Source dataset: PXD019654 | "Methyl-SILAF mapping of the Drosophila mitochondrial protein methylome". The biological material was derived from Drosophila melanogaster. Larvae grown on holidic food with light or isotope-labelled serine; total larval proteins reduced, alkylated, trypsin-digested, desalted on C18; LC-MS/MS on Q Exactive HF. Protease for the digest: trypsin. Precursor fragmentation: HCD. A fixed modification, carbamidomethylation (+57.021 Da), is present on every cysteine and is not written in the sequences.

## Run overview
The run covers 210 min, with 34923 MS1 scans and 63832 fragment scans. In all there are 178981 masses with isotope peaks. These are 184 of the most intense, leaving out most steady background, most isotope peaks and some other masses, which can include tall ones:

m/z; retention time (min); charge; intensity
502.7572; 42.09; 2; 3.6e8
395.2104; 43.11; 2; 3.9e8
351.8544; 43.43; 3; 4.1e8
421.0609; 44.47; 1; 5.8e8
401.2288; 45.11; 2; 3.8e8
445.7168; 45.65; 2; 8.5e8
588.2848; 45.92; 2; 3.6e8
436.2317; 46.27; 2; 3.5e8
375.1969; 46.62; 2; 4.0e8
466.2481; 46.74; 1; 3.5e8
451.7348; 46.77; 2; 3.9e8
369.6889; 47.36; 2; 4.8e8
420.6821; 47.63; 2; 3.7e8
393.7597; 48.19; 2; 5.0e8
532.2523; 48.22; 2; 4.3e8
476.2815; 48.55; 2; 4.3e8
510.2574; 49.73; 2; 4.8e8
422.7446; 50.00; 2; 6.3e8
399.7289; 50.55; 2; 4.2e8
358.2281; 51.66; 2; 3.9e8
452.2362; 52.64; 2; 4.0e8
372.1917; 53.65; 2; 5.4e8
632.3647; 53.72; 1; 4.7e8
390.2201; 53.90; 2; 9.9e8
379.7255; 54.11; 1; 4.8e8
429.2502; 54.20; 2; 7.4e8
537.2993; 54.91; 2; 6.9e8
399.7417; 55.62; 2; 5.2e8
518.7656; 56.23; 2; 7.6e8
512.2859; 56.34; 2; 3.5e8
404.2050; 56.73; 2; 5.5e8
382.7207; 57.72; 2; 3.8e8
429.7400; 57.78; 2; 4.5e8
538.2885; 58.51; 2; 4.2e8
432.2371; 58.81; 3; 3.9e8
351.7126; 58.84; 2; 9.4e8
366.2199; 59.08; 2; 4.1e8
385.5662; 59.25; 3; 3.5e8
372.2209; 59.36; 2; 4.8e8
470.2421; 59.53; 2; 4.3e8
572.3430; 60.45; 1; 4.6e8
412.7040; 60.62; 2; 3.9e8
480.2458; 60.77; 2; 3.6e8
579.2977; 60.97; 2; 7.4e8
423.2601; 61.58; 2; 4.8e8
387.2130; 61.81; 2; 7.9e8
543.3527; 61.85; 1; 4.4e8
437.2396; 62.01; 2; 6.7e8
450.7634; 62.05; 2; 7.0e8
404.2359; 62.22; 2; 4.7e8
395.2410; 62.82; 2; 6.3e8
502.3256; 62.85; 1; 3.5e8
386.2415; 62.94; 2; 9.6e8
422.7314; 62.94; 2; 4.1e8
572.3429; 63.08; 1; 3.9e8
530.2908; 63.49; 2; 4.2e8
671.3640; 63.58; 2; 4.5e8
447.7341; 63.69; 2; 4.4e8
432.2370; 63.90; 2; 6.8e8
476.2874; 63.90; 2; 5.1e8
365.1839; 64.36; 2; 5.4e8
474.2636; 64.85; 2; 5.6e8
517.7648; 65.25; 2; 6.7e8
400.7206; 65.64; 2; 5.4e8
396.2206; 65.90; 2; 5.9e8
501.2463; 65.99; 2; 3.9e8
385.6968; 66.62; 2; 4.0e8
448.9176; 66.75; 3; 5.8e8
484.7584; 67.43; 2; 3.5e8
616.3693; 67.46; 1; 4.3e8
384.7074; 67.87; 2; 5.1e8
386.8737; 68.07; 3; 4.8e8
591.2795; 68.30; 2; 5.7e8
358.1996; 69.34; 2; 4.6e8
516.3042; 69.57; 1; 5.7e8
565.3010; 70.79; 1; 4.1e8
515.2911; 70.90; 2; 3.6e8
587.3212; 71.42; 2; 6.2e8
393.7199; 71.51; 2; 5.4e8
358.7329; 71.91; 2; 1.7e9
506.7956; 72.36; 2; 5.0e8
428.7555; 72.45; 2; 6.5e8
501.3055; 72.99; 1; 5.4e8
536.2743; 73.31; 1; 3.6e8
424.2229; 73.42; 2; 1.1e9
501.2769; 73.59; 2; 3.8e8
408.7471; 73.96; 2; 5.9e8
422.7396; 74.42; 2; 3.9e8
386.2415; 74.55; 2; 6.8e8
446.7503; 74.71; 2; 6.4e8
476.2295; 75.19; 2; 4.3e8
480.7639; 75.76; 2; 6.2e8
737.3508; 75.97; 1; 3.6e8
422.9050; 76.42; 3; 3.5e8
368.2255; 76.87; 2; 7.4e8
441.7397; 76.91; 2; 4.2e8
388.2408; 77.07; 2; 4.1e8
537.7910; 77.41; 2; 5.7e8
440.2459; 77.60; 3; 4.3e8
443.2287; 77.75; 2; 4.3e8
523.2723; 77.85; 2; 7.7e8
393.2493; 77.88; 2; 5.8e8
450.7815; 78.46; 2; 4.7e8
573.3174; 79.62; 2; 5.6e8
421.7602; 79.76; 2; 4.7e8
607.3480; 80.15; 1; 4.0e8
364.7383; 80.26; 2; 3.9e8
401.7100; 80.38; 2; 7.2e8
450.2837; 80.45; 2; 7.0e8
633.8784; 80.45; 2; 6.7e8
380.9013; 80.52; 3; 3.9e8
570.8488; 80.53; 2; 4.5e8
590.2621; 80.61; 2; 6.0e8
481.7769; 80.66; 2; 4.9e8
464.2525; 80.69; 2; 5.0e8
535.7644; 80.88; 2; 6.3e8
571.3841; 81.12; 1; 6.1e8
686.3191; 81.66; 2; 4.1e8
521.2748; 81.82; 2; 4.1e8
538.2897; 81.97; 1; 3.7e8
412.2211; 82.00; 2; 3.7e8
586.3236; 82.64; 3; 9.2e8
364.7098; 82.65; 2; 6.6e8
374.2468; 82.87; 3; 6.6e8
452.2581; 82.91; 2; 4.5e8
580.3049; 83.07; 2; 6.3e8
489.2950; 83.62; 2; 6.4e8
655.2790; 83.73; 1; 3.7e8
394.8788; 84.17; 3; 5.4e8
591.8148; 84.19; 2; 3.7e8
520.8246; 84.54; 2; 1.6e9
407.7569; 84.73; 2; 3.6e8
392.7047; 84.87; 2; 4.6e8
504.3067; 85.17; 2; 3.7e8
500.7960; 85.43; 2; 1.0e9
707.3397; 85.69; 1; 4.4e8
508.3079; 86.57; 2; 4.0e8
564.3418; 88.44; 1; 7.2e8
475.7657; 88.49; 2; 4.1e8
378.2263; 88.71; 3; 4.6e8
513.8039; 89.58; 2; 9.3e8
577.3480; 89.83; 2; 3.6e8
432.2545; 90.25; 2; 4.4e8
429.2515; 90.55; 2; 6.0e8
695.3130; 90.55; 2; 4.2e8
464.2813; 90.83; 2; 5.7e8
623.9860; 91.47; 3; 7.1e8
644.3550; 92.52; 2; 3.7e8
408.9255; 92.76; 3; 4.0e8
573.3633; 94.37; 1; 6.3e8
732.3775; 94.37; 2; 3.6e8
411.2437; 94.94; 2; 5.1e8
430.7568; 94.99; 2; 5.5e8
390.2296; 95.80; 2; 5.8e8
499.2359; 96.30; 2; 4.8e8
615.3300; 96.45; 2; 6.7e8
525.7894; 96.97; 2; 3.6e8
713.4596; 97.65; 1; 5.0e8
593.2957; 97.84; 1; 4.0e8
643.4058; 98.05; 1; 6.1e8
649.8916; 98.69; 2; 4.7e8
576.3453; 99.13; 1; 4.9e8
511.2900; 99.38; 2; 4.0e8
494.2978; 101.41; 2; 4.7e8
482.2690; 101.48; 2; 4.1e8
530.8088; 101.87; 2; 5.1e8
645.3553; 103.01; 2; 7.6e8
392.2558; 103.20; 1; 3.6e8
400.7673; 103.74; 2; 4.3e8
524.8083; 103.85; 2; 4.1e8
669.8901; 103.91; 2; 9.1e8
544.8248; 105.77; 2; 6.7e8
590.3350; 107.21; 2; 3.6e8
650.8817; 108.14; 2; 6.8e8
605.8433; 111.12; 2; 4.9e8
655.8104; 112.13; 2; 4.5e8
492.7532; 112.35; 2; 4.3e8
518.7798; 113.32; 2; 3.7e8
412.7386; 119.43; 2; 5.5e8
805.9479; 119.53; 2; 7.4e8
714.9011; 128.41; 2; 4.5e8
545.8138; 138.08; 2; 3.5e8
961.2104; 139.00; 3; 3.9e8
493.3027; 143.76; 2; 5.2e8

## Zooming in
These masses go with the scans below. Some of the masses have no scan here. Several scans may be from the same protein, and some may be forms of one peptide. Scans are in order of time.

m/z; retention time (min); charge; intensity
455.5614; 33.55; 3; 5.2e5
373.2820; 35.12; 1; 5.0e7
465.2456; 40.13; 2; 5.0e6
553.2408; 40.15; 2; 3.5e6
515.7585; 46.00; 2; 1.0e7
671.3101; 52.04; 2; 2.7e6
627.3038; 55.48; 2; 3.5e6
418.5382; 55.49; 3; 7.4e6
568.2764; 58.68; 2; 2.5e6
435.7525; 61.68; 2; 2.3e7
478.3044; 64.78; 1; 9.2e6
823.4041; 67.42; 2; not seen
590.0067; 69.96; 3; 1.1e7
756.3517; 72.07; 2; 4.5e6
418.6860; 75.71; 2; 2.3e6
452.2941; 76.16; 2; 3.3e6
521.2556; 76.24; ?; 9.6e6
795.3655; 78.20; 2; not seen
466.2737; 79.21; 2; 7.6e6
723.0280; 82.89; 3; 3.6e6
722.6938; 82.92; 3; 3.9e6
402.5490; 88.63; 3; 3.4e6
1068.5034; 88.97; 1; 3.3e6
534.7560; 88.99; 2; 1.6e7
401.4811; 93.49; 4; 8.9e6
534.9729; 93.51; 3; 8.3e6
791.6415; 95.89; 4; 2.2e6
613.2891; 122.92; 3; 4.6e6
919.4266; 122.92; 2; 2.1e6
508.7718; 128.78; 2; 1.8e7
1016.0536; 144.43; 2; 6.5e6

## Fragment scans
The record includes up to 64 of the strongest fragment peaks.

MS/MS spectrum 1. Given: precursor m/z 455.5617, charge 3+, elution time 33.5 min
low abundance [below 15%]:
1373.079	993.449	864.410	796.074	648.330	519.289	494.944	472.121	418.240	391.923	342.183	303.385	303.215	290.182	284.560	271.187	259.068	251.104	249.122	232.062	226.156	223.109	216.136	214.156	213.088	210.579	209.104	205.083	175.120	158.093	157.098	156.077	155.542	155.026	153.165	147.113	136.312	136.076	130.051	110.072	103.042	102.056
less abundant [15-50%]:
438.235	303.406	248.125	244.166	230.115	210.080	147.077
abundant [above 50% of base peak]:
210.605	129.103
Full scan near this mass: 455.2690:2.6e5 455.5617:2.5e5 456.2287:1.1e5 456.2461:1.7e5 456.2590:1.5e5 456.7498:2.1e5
Candidate: GVSKETDETDRK
ID confidence: 98%
Other possibilities: nothing close
Protein: Su(P) protein (mPges2, O77287)
Ions assigned: 147.113 y1; 303.215 y2; 418.240 y3; 519.289 y4; 648.330 y5; 864.410 y7; 993.449 y8; 157.098 b2; 129.103 a2; 216.136 a3; 102.056 E immonium

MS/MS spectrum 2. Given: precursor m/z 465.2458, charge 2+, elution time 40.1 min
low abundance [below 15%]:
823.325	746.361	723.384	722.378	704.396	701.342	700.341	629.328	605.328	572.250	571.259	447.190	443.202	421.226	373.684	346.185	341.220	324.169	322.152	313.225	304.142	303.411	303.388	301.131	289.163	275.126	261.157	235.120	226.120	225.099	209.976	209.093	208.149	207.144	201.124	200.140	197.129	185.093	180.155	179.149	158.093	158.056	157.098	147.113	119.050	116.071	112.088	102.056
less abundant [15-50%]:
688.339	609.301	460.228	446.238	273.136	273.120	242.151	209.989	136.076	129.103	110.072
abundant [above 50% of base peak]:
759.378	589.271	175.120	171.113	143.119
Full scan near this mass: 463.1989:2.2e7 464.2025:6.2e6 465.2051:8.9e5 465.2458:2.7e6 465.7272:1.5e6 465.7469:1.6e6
Candidate: AVAVENGGGR
ID confidence: 99%
Other possibilities: nothing close
Protein: Su(P) protein (mPges2, O77287)
Ions assigned: 175.120 y1; 289.163 y3; 346.185 y4; 460.228 y5; 589.271 y6; 688.339 y7; 759.378 y8; 171.113 b2; 242.151 b3; 341.220 b4; 158.093 y1-NH3; 443.202 y5-NH3; 571.259 y6-H2O; 572.250 y6-NH3; 143.119 a2; 313.225 a4; 102.056 E immonium; 112.088 R-NH3 immonium

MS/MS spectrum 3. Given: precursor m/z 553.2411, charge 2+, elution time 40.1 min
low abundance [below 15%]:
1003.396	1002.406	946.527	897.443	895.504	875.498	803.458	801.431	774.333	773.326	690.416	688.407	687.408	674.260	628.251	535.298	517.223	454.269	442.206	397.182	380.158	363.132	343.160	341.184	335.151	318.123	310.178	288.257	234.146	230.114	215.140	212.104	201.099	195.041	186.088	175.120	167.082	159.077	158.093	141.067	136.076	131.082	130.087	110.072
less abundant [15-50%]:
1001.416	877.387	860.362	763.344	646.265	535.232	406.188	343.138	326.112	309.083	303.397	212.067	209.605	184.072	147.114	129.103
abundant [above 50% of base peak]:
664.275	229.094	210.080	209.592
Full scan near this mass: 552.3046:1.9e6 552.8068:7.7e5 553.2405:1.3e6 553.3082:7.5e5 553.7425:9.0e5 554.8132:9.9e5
Candidate: NNNVEEACR
ID confidence: 99%
Other possibilities: nothing close
Protein: Mitochondrial ribosomal protein S21, isoform A (mRpS21, Q8I0J3)
Ions assigned: 175.120 y1; 335.151 y2; 406.188 y3; 535.232 y4; 664.275 y5; 763.344 y6; 877.387 y7; 229.094 b2; 343.138 b3; 442.206 b4; 158.093 y1-NH3; 318.123 y2-NH3; 517.223 y4-H2O; 646.265 y5-H2O; 860.362 y7-NH3; 212.067 b2-NH3; 326.112 b3-NH3; 201.099 a2

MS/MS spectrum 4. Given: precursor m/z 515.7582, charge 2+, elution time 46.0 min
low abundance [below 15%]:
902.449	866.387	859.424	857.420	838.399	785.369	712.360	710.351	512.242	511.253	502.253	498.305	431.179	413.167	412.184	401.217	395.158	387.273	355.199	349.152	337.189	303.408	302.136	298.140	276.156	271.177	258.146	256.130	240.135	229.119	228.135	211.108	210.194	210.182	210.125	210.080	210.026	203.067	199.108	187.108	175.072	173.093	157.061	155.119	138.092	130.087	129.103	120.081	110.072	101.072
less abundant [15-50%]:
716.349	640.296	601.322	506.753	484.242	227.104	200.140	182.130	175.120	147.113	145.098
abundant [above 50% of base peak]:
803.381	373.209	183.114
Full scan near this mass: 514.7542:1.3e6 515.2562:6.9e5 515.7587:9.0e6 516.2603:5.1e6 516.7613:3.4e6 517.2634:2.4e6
Candidate: QVSDVEPEK
ID confidence: 99%
Other possibilities: nothing close
Protein: Larval cuticle protein 65Ab1 (Lcp65Ab1, C0HL62)
Ions assigned: 147.113 y1; 276.156 y2; 373.209 y3; 502.253 y4; 601.322 y5; 716.349 y6; 803.381 y7; 902.449 y8; 228.135 b2; 129.103 y1-H2O; 130.087 y1-NH3; 258.146 y2-H2O; 355.199 y3-H2O; 484.242 y4-H2O; 785.369 y7-H2O; 210.125 b2-H2O; 211.108 b2-NH3; 298.140 b3-NH3; 412.184 b4-H2O; 413.167 b4-NH3; 511.253 b5-H2O; 512.242 b5-NH3; 640.296 b6-H2O; 866.387 b8-H2O; 101.072 a1; 200.140 a2; 506.753 precursor-H2O++; 175.072 SD-CO internal; 187.108 VS internal; 199.108 EP-CO internal; 203.067 SD internal; 227.104 EP internal; 229.119 VE internal; 302.136 VSD internal; 431.179 SDVE internal

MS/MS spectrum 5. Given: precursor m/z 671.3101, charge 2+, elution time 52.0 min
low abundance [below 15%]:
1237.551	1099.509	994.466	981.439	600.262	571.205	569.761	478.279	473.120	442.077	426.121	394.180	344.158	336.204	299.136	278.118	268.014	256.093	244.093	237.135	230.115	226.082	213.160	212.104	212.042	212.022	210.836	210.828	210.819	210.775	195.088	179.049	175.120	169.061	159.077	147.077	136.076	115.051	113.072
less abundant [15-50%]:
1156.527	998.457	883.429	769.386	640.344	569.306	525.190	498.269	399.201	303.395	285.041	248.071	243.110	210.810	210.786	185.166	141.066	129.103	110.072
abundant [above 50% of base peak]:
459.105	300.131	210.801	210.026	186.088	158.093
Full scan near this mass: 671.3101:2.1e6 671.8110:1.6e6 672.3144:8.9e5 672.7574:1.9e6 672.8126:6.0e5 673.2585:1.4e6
Candidate: NAGTDNEAAVVHGS
ID confidence: 99%
Other possibilities: nothing close
Protein: Larval cuticle protein 65Ab1 (Lcp65Ab1, C0HL62)
Ions assigned: 300.131 y3; 399.201 y4; 498.269 y5; 569.306 y6; 640.344 y7; 769.386 y8; 883.429 y9; 998.457 y10; 1099.509 y11; 1156.527 y12; 186.088 b2; 243.110 b3; 344.158 b4; 981.439 y10-NH3; 569.761 y12-H2O++; 169.061 b2-NH3; 226.082 b3-NH3; 158.093 a2; 141.066 GT-H2O internal; 159.077 GT internal; 195.088 HG internal; 212.104 AGT-H2O internal; 230.115 AGT internal; 237.135 VH internal; 244.093 NE internal; 336.204 VVH internal; 110.072 H immonium

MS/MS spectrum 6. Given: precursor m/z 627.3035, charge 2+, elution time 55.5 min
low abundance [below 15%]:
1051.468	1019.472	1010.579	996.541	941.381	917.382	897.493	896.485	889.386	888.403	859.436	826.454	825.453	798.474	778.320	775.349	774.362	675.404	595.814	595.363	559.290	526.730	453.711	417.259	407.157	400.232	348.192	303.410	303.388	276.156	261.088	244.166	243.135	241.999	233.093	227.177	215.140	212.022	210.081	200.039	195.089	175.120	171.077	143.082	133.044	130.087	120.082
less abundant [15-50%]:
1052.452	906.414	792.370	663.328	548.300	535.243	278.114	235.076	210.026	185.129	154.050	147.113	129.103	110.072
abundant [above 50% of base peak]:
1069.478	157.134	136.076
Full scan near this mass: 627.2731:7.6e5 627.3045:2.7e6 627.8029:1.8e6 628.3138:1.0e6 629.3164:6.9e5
Candidate: AIYNEDMNRK
ID confidence: 99%
Other possibilities: nothing close
Protein: Mitochondrial ribosomal protein S21, isoform A (mRpS21, Q8I0J3)
Ions assigned: 147.113 y1; 417.259 y3; 548.300 y4; 663.328 y5; 792.370 y6; 906.414 y7; 453.711 y7++; 1069.478 y8; 535.243 y8++; 185.129 b2; 348.192 b3; 129.103 y1-H2O; 130.087 y1-NH3; 400.232 y3-NH3; 774.362 y6-H2O; 775.349 y6-NH3; 888.403 y7-H2O; 889.386 y7-NH3; 1051.468 y8-H2O; 1052.452 y8-NH3; 526.730 y8-NH3++; 157.134 a2; 278.114 YN internal; 407.157 YNE internal; 136.076 Y immonium

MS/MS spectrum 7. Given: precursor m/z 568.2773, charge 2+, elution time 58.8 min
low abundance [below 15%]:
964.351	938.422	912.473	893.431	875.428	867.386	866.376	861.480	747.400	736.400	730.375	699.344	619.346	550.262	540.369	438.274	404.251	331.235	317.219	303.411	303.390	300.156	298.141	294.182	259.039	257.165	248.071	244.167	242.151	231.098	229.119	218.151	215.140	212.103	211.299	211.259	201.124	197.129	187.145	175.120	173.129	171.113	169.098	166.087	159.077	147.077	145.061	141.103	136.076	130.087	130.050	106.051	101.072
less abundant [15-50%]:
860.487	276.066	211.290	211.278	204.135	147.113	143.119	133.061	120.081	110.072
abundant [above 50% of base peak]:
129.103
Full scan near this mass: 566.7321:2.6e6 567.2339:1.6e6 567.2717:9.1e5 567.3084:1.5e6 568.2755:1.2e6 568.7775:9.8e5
Candidate: DCLQNTSIGK
ID confidence: 99%
Other possibilities: nothing close
Protein: Su(P) protein (mPges2, O77287)
Ions assigned: 147.113 y1; 204.135 y2; 317.219 y3; 404.251 y4; 619.346 y6; 747.400 y7; 860.487 y8; 276.066 b2; 129.103 y1-H2O; 130.087 y1-NH3; 730.375 y7-NH3; 248.071 a2; 101.072 Q immonium

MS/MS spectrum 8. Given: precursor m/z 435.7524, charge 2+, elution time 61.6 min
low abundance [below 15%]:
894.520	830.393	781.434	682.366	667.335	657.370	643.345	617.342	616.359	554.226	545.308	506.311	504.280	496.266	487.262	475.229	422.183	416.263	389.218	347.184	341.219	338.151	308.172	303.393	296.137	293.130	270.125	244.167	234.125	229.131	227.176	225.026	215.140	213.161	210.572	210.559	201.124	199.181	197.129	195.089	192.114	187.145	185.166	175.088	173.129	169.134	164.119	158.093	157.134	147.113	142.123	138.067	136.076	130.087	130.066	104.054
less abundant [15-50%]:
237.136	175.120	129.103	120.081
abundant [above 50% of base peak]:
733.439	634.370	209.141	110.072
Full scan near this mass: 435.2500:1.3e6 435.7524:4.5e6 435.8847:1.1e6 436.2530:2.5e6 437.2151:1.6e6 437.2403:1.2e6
Candidate: HVQFLAR
ID confidence: 99%
Other possibilities: nothing close
Protein: Mitochondrial ribosomal protein S21, isoform A (mRpS21, Q8I0J3)
Ions assigned: 175.120 y1; 506.311 y4; 634.370 y5; 733.439 y6; 237.136 b2; 158.093 y1-NH3; 229.131 y2-NH3; 617.342 y5-NH3; 347.184 b3-H2O; 209.141 a2; 389.218 QFL internal; 110.072 H immonium; 120.081 F immonium

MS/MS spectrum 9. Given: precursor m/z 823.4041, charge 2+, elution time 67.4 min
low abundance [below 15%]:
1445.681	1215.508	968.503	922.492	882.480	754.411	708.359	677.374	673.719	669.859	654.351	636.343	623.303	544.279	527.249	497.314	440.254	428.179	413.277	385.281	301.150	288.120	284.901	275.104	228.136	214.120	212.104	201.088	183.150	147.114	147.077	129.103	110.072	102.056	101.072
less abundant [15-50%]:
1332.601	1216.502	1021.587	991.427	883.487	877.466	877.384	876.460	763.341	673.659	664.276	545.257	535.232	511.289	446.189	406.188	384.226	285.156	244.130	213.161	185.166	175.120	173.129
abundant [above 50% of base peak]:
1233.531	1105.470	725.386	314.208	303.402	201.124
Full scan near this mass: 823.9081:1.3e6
Compared with scan 3, the neutral mass is about 540.33 Da heavier. Recurring here: that scan's y1, y3, y4, y5, y6 and y7.
Candidate: TVLVQNNNVEEACR
ID confidence: 99%
Other possibilities: nothing close
Protein: Mitochondrial ribosomal protein S21, isoform A (mRpS21, Q8I0J3)
Ions assigned: 175.120 y1; 406.188 y3; 535.232 y4; 664.276 y5; 763.341 y6; 877.384 y7; 991.427 y8; 1105.470 y9; 1233.531 y10; 1332.601 y11; 1445.681 y12; 201.124 b2; 314.208 b3; 413.277 b4; 1216.502 y10-NH3; 173.129 a2; 385.281 a4; 185.166 VL-CO internal; 201.088 EA internal; 213.161 VL internal; 214.120 NV internal; 228.136 VQ internal; 101.072 Q immonium; 102.056 E immonium

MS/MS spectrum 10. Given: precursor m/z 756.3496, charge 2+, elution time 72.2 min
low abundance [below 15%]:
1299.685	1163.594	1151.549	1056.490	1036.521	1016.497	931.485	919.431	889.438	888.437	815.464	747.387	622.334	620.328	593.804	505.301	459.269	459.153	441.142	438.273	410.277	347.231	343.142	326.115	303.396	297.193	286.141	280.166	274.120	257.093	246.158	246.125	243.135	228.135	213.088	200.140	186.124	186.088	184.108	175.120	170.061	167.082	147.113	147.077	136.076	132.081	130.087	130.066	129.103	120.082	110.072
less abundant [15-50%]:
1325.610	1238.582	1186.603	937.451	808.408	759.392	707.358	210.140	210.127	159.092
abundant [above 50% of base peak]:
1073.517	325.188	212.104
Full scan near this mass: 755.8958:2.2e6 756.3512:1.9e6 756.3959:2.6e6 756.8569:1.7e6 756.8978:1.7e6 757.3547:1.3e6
Candidate: WSSDVETSDGTSIK
ID confidence: 99%
Other possibilities: nothing close
Protein: Larval cuticle protein 65Ab1 (Lcp65Ab1, C0HL62)
Ions assigned: 147.113 y1; 347.231 y3; 505.301 y5; 620.328 y6; 707.358 y7; 808.408 y8; 937.451 y9; 1036.521 y10; 1151.549 y11; 1238.582 y12; 1325.610 y13; 274.120 b2; 129.103 y1-H2O; 130.087 y1-NH3; 343.142 b3-H2O; 246.125 a2; 159.092 W immonium

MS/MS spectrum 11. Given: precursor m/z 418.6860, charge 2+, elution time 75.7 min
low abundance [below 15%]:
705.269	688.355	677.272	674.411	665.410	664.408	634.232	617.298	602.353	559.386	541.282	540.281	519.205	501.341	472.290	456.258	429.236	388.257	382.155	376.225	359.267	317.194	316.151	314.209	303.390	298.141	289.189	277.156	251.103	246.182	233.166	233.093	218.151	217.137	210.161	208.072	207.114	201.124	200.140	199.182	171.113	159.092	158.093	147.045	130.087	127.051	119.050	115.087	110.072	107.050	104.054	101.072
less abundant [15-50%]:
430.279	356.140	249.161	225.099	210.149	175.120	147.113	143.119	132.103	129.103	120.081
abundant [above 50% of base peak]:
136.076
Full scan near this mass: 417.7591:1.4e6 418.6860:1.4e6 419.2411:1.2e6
Candidate: SHMYDAL
ID confidence: 90%
Other possibilities: nothing close
Protein: Su(P) protein (mPges2, O77287)
Ions assigned: 132.103 y1; 225.099 b2; 356.140 b3; 519.205 b4; 634.232 b5; 705.269 b6; 251.103 b4-H2O++; 677.272 a6; 104.054 M immonium; 110.072 H immonium; 136.076 Y immonium

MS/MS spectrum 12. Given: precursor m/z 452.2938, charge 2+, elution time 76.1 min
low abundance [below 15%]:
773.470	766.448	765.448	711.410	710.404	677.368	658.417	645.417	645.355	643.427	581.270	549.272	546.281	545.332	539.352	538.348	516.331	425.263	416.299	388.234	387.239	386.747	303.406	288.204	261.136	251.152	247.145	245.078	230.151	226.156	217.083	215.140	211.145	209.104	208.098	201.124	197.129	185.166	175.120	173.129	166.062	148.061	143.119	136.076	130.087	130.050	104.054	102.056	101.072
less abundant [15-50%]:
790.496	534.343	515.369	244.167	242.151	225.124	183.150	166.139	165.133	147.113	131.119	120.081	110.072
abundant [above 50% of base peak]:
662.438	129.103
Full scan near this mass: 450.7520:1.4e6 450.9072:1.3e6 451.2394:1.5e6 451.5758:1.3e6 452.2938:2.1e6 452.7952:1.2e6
Candidate: IQFVLRK
ID confidence: 90%
Other possibilities: nothing close
Protein: Mitochondrial ribosomal protein S21, isoform A (mRpS21, Q8I0J3)
Ions assigned: 147.113 y1; 416.299 y3; 515.369 y4; 662.438 y5; 790.496 y6; 242.151 b2; 129.103 y1-H2O; 130.087 y1-NH3; 645.417 y5-NH3; 773.470 y6-NH3; 387.239 y6-NH3++; 225.124 b2-NH3; 516.331 FVLR internal; 101.072 Q immonium; 120.081 F immonium

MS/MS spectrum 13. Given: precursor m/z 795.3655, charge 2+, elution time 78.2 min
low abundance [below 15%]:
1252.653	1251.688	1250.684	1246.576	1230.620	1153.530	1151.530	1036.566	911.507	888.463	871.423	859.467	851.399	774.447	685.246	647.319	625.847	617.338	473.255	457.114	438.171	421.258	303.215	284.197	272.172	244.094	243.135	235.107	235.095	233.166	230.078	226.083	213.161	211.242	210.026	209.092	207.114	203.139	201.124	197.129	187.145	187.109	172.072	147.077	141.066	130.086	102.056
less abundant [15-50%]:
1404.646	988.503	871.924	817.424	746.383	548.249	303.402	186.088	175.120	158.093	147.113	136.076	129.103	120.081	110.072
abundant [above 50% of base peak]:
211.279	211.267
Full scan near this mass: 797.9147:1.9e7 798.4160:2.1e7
Relative to scan 5, this peptide measures about 248.11 Da heavier. Recurring here: scan 5's b2. Shifted by that mass: that scan's y3 to 548.249 (y5 here), y4 to 647.319 (y6 here), y5 to 746.383 (y7 here), y6 to 817.424 (y8 here), y7 to 888.463 (y9 here).
Candidate: NAGTDNEAAVVHGSFT
ID confidence: 90%
Other possibilities: nothing close
Protein: Larval cuticle protein 65Ab1 (Lcp65Ab1, C0HL62)
Ions assigned: 548.249 y5; 647.319 y6; 746.383 y7; 817.424 y8; 888.463 y9; 1246.576 y12; 1404.646 y14; 186.088 b2; 102.056 y1-H2O; 226.083 b3-NH3; 685.246 b7-NH3; 158.093 a2; 110.072 H immonium; 120.081 F immonium

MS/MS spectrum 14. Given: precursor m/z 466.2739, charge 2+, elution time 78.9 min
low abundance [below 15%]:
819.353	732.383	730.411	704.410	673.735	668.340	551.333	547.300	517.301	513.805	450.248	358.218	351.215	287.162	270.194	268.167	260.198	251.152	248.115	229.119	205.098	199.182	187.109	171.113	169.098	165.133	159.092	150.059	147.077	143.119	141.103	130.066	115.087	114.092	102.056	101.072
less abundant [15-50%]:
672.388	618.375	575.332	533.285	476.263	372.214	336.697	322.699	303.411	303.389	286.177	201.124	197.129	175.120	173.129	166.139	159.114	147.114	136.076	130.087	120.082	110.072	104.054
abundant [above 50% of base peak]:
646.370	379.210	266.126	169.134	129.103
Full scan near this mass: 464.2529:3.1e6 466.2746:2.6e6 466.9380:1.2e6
Candidate: GAHLPVAPVA
ID confidence: 99%
Other possibilities: nothing close
Protein: Larval cuticle protein 65Ab1 (Lcp65Ab1, C0HL62) (or a close relative)
Ions assigned: 286.177 y3; 266.126 b3; 379.210 b4; 476.263 b5; 575.332 b6; 646.370 b7; 372.214 b8++; 171.113 y2-H2O; 268.167 y3-H2O; 248.115 b3-H2O; 101.072 a2; 351.215 a4; 618.375 a7; 110.072 H immonium

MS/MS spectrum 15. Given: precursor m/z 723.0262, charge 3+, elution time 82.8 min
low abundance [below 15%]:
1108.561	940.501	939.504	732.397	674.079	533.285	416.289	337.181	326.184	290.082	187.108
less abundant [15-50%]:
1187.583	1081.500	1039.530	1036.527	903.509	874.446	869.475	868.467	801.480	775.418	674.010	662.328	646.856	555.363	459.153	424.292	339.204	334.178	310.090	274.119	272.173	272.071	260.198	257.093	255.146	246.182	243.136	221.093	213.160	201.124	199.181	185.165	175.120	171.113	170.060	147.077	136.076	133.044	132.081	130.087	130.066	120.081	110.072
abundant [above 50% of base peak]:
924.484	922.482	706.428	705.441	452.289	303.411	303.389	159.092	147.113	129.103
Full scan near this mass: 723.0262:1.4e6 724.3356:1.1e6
Candidate: WSSDVETSDGTSIKQEGVLK as its M+1 isotope
ID confidence: 90%
Other possibilities: nothing close
Protein: Larval cuticle protein 65Ab1 (Lcp65Ab1, C0HL62)
Ions assigned: 147.113 y1; 260.198 y2; 416.289 y4; 801.480 y7; 274.119 b2; 129.103 y1-H2O; 130.087 y1-NH3; 159.092 W immonium

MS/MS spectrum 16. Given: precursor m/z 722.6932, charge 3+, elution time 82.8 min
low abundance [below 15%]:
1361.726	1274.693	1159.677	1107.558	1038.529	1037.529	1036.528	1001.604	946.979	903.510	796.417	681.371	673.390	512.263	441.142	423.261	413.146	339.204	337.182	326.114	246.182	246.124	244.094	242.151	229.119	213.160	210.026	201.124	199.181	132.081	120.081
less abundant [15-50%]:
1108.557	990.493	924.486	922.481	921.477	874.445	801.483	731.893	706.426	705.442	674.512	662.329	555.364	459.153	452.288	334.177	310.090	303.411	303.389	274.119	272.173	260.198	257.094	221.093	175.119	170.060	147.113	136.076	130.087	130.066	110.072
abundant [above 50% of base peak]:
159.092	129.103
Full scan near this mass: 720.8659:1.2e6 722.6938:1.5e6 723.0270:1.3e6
Relative to scan 10, this peptide measures about 654.37 Da heavier. The peaks in common include that scan's b2 and y1. Moved by the same mass: that scan's y3 to 1001.604 (y9 here), y5 to 1159.677 (y11 here), y6 to 1274.693 (y12 here), y7 to 1361.726 (y13 here).
Candidate: WSSDVETSDGTSIKQEGVLK
ID confidence: 99%
Other possibilities: nothing close
Protein: Larval cuticle protein 65Ab1 (Lcp65Ab1, C0HL62)
Ions assigned: 147.113 y1; 260.198 y2; 673.390 y6; 801.483 y7; 1001.604 y9; 1159.677 y11; 1274.693 y12; 1361.726 y13; 681.371 y13++; 731.893 y14++; 796.417 y15++; 946.979 y18++; 990.493 y19++; 274.119 b2; 129.103 y1-H2O; 130.087 y1-NH3; 246.124 a2; 159.092 W immonium

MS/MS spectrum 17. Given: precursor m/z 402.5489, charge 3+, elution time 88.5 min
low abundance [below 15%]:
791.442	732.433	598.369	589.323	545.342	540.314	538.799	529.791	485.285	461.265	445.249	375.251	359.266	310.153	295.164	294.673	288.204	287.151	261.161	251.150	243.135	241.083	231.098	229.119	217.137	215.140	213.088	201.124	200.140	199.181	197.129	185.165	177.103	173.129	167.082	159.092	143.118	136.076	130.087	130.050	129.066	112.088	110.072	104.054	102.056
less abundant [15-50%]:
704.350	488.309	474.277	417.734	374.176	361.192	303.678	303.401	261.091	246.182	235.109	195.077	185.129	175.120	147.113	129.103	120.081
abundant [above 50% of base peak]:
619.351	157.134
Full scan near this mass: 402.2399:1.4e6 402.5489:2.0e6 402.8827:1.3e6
Candidate: EELLDQFRR
ID confidence: 99%
Other possibilities: nothing close
Protein: Mitochondrial ribosomal protein S21, isoform A (mRpS21, Q8I0J3)
Ions assigned: 175.120 y1; 303.678 y4++; 361.192 y5++; 417.734 y6++; 474.277 y7++; 538.799 y8++; 461.265 y3-NH3; 589.323 y4-NH3; 295.164 y4-NH3++; 704.350 y5-NH3; 529.791 y8-H2O++; 241.083 b2-H2O; 102.056 a1; 231.098 a2; 112.088 R-NH3 immonium; 120.081 F immonium

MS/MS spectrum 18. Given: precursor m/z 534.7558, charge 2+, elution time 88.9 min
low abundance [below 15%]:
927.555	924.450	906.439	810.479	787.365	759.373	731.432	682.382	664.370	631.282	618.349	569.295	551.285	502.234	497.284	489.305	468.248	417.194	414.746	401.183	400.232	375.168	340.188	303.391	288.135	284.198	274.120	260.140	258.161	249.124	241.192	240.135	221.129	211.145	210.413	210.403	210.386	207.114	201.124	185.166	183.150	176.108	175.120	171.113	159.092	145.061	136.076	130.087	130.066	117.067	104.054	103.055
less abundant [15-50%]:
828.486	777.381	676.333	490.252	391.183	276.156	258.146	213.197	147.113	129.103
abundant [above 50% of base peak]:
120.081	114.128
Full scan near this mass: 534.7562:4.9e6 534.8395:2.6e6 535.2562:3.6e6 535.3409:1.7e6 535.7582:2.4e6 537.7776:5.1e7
Candidate: GSFTWVDEK
ID confidence: 99%
Other possibilities: nothing close
Protein: Larval cuticle protein 65Ab1 (Lcp65Ab1, C0HL62)
Ions assigned: 147.113 y1; 276.156 y2; 391.183 y3; 490.252 y4; 676.333 y5; 777.381 y6; 924.450 y7; 145.061 b2; 129.103 y1-H2O; 130.087 y1-NH3; 258.146 y2-H2O; 759.373 y6-H2O; 906.439 y7-H2O; 274.120 b3-H2O; 375.168 b4-H2O; 117.067 a2; 221.129 FT-CO internal; 249.124 FT internal; 260.140 TW-CO internal; 288.135 TW internal; 401.183 WVD internal; 502.234 TWVD internal; 120.081 F immonium; 159.092 W immonium

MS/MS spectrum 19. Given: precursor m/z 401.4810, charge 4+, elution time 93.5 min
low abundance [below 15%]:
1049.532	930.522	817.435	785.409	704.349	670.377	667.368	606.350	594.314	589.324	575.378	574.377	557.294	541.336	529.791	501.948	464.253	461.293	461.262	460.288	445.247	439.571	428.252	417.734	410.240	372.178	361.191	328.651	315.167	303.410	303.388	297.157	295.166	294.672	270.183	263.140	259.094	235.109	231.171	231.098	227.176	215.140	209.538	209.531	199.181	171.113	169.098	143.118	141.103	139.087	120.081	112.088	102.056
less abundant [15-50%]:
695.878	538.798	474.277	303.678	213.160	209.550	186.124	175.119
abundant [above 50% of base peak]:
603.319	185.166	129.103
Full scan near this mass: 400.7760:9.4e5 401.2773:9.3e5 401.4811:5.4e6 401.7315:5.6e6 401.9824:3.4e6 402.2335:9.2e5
Against scan 17, this peptide measures about 397.27 Da heavier. Recurring here: scan 17's y1, y4++, y5++, y6++, y7++ and y8++.
Candidate: VLGKEELLDQFRR
ID confidence: 99%
Other possibilities: nothing close
Protein: Mitochondrial ribosomal protein S21, isoform A (mRpS21, Q8I0J3)
Ions assigned: 175.119 y1; 606.350 y4; 303.678 y4++; 361.191 y5++; 417.734 y6++; 474.277 y7++; 538.798 y8++; 603.319 y9++; 667.368 y10++; 445.247 y10+++; 695.878 y11++; 464.253 y11+++; 501.948 y12+++; 213.160 b2; 270.183 b3; 461.262 y3-NH3; 589.324 y4-NH3; 295.166 y4-NH3++; 704.349 y5-NH3; 817.435 y6-NH3; 930.522 y7-NH3; 529.791 y8-H2O++; 594.314 y9-H2O++; 185.166 a2; 143.118 LG-CO internal; 171.113 LG internal; 186.124 GK internal; 199.181 LL-CO internal; 227.176 LL internal; 231.098 EE-CO internal; 259.094 EE internal; 297.157 GKE-H2O internal; 315.167 GKE internal; 372.178 EEL internal; 428.252 LGKE internal; 102.056 E immonium; 112.088 R-NH3 immonium; 120.081 F immonium

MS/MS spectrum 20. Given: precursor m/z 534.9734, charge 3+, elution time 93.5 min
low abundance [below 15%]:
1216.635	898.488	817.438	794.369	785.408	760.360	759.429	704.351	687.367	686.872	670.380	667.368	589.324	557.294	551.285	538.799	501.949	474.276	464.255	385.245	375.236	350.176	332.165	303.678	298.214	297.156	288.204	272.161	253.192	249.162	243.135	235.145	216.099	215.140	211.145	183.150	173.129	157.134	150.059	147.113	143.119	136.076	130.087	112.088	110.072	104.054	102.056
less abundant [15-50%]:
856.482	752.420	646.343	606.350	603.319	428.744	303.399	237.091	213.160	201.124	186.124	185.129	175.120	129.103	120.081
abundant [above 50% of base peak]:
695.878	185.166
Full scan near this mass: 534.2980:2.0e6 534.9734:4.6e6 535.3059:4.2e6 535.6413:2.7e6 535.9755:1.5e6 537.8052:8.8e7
Same neutral mass as scan 19, in a different charge state and at about the same time. The peaks in common include that scan's y4++, y7++, y8++, y9++, y10++, y11++, y11+++ and y12+++.
Candidate: VLGKEELLDQFRR
ID confidence: 99%
Other possibilities: nothing close
Protein: Mitochondrial ribosomal protein S21, isoform A (mRpS21, Q8I0J3)
Ions assigned: 175.120 y1; 606.350 y4; 303.678 y4++; 474.276 y7++; 538.799 y8++; 603.319 y9++; 667.368 y10++; 695.878 y11++; 464.255 y11+++; 752.420 y12++; 501.949 y12+++; 213.160 b2; 589.324 y4-NH3; 704.351 y5-NH3; 817.438 y6-NH3; 686.872 y11-H2O++; 687.367 y11-NH3++; 185.166 a2; 186.124 GK internal; 215.140 EL-CO internal; 243.135 EL internal; 102.056 E immonium; 112.088 R-NH3 immonium; 120.081 F immonium

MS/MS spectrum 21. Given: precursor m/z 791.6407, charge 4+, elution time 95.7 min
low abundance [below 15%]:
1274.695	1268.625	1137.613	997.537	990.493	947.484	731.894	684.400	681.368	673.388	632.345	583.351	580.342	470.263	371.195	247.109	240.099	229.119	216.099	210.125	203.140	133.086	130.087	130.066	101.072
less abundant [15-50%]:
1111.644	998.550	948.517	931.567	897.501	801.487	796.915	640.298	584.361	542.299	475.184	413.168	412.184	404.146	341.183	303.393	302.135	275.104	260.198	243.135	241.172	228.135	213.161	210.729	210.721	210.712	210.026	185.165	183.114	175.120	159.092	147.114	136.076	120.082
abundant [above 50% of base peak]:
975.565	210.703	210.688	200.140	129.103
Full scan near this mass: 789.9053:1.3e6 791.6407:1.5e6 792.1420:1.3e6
Relative to scan 16, this peptide measures about 997.48 Da heavier. The peaks in common include that scan's y1, y2, y6, y7, y12, y13++, y14++ and y19++.
Candidate: QVSDVEPDKWSSDVETSDGTSIKQEGVLK
ID confidence: 90%
Other possibilities: nothing close
Protein: a variant or close relative of Larval cuticle protein 65Ab1 (Lcp65Ab1, C0HL62)
Ions assigned: 147.114 y1; 260.198 y2; 673.388 y6; 801.487 y7; 580.342 y11++; 1274.695 y12; 681.368 y13++; 731.894 y14++; 990.493 y19++; 228.135 b2; 129.103 y1-H2O; 130.087 y1-NH3; 210.125 b2-H2O; 412.184 b4-H2O; 413.168 b4-NH3; 640.298 b6-H2O; 101.072 a1; 200.140 a2; 302.135 VSD internal; 341.183 PDK internal; 159.092 W immonium

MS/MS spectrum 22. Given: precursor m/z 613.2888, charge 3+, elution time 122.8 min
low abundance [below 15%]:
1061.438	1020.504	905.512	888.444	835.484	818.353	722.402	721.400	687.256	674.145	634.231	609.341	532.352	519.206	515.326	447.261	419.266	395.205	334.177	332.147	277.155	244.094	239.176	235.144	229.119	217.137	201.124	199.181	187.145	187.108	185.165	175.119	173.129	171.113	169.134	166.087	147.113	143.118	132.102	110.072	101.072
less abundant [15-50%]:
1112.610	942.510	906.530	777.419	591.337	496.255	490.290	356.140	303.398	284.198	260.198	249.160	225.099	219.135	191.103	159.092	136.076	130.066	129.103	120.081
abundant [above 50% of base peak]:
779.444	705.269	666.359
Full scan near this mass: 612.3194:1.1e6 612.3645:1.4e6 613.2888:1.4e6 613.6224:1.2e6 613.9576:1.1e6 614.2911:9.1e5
Against scan 11, the neutral mass is about 1001.49 Da heavier. Shared peaks include that scan's b2, b3, b4, b5 and b6.
Candidate: SHMYDALDQWTTELK
ID confidence: 99%
Other possibilities: nothing close
Protein: Su(P) protein (mPges2, O77287)
Ions assigned: 147.113 y1; 260.198 y2; 490.290 y4; 591.337 y5; 777.419 y6; 1020.504 y8; 225.099 b2; 356.140 b3; 519.206 b4; 634.231 b5; 705.269 b6; 818.353 b7; 1061.438 b9; 129.103 y1-H2O; 888.444 y7-NH3; 687.256 b6-H2O; 332.147 TTE internal; 101.072 Q immonium; 110.072 H immonium; 136.076 Y immonium; 159.092 W immonium
Further peaks fit a co-eluting peptide: LGLYLGLTGYR (2+, m/z 613.35): 171.113 b2; 175.119 y1; 284.198 b3; 395.205 y3; 447.261 b4; 496.255 y4; 609.341 y5; 666.359 y6; 779.444 y7; 942.510 y8; 1112.610 y10

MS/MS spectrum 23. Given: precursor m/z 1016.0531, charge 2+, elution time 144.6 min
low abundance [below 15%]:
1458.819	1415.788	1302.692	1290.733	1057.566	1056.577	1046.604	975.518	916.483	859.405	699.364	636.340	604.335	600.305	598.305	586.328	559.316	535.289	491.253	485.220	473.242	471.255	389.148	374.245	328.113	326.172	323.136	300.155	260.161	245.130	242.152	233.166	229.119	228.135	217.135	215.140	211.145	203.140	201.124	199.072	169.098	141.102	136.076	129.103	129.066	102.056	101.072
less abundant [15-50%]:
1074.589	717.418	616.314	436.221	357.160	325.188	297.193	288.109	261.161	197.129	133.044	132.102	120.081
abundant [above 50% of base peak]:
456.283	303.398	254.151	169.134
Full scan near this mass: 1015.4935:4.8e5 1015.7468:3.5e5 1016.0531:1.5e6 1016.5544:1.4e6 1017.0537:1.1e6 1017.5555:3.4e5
Candidate: none found

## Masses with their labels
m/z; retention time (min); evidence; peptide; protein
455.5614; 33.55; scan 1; GVSKETDETDRK; mPges2
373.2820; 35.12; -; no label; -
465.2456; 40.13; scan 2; AVAVENGGGR; mPges2
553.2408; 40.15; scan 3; NNNVEEACR; mRpS21
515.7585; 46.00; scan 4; QVSDVEPEK; Lcp65Ab1
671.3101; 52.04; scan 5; NAGTDNEAAVVHGS; Lcp65Ab1
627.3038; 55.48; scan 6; AIYNEDMNRK; mRpS21
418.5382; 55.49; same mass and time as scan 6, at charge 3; AIYNEDMNRK; mRpS21
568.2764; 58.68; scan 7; DCLQNTSIGK; mPges2
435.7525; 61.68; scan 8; HVQFLAR; mRpS21
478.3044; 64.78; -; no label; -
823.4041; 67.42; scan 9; TVLVQNNNVEEACR; mRpS21
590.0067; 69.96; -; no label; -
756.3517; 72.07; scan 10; WSSDVETSDGTSIK; Lcp65Ab1
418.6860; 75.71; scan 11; SHMYDAL; mPges2
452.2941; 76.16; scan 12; IQFVLRK; mRpS21
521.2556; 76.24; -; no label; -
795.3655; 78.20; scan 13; NAGTDNEAAVVHGSFT; Lcp65Ab1
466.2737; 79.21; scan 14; GAHLPVAPVA; Lcp65Ab1 (or a close relative)
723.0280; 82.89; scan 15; WSSDVETSDGTSIKQEGVLK as its M+1 isotope; Lcp65Ab1
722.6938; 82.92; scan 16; WSSDVETSDGTSIKQEGVLK; Lcp65Ab1
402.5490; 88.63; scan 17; EELLDQFRR; mRpS21
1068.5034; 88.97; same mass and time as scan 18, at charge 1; GSFTWVDEK; Lcp65Ab1
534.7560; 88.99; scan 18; GSFTWVDEK; Lcp65Ab1
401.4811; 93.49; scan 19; VLGKEELLDQFRR; mRpS21
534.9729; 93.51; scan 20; VLGKEELLDQFRR; mRpS21
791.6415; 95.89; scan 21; QVSDVEPDKWSSDVETSDGTSIKQEGVLK; a variant or close relative of Lcp65Ab1
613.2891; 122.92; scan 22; SHMYDALDQWTTELK; mPges2
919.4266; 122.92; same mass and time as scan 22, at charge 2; SHMYDALDQWTTELK; mPges2
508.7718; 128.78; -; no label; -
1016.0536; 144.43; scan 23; no label; -

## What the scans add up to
- Scans 1, 2, 7, 11 and 22: 5 peptides of Su(P) protein (mPges2, O77287). These scans cover residues 45-54, 245-256, 332-346 and 380-389 of its 419 residues.
- Scans 3, 6, 8, 9, 12, 17, 19 and 20: 7 peptides of Mitochondrial ribosomal protein S21, isoform A (mRpS21, Q8I0J3). These scans cover residues 3-23, 28-40 and 61-77 of its 87 residues.
- Scans 4, 5, 10, 13, 14, 15, 16, 18 and 21: 8 peptides of Larval cuticle protein 65Ab1 (Lcp65Ab1, C0HL62) or of its close relatives.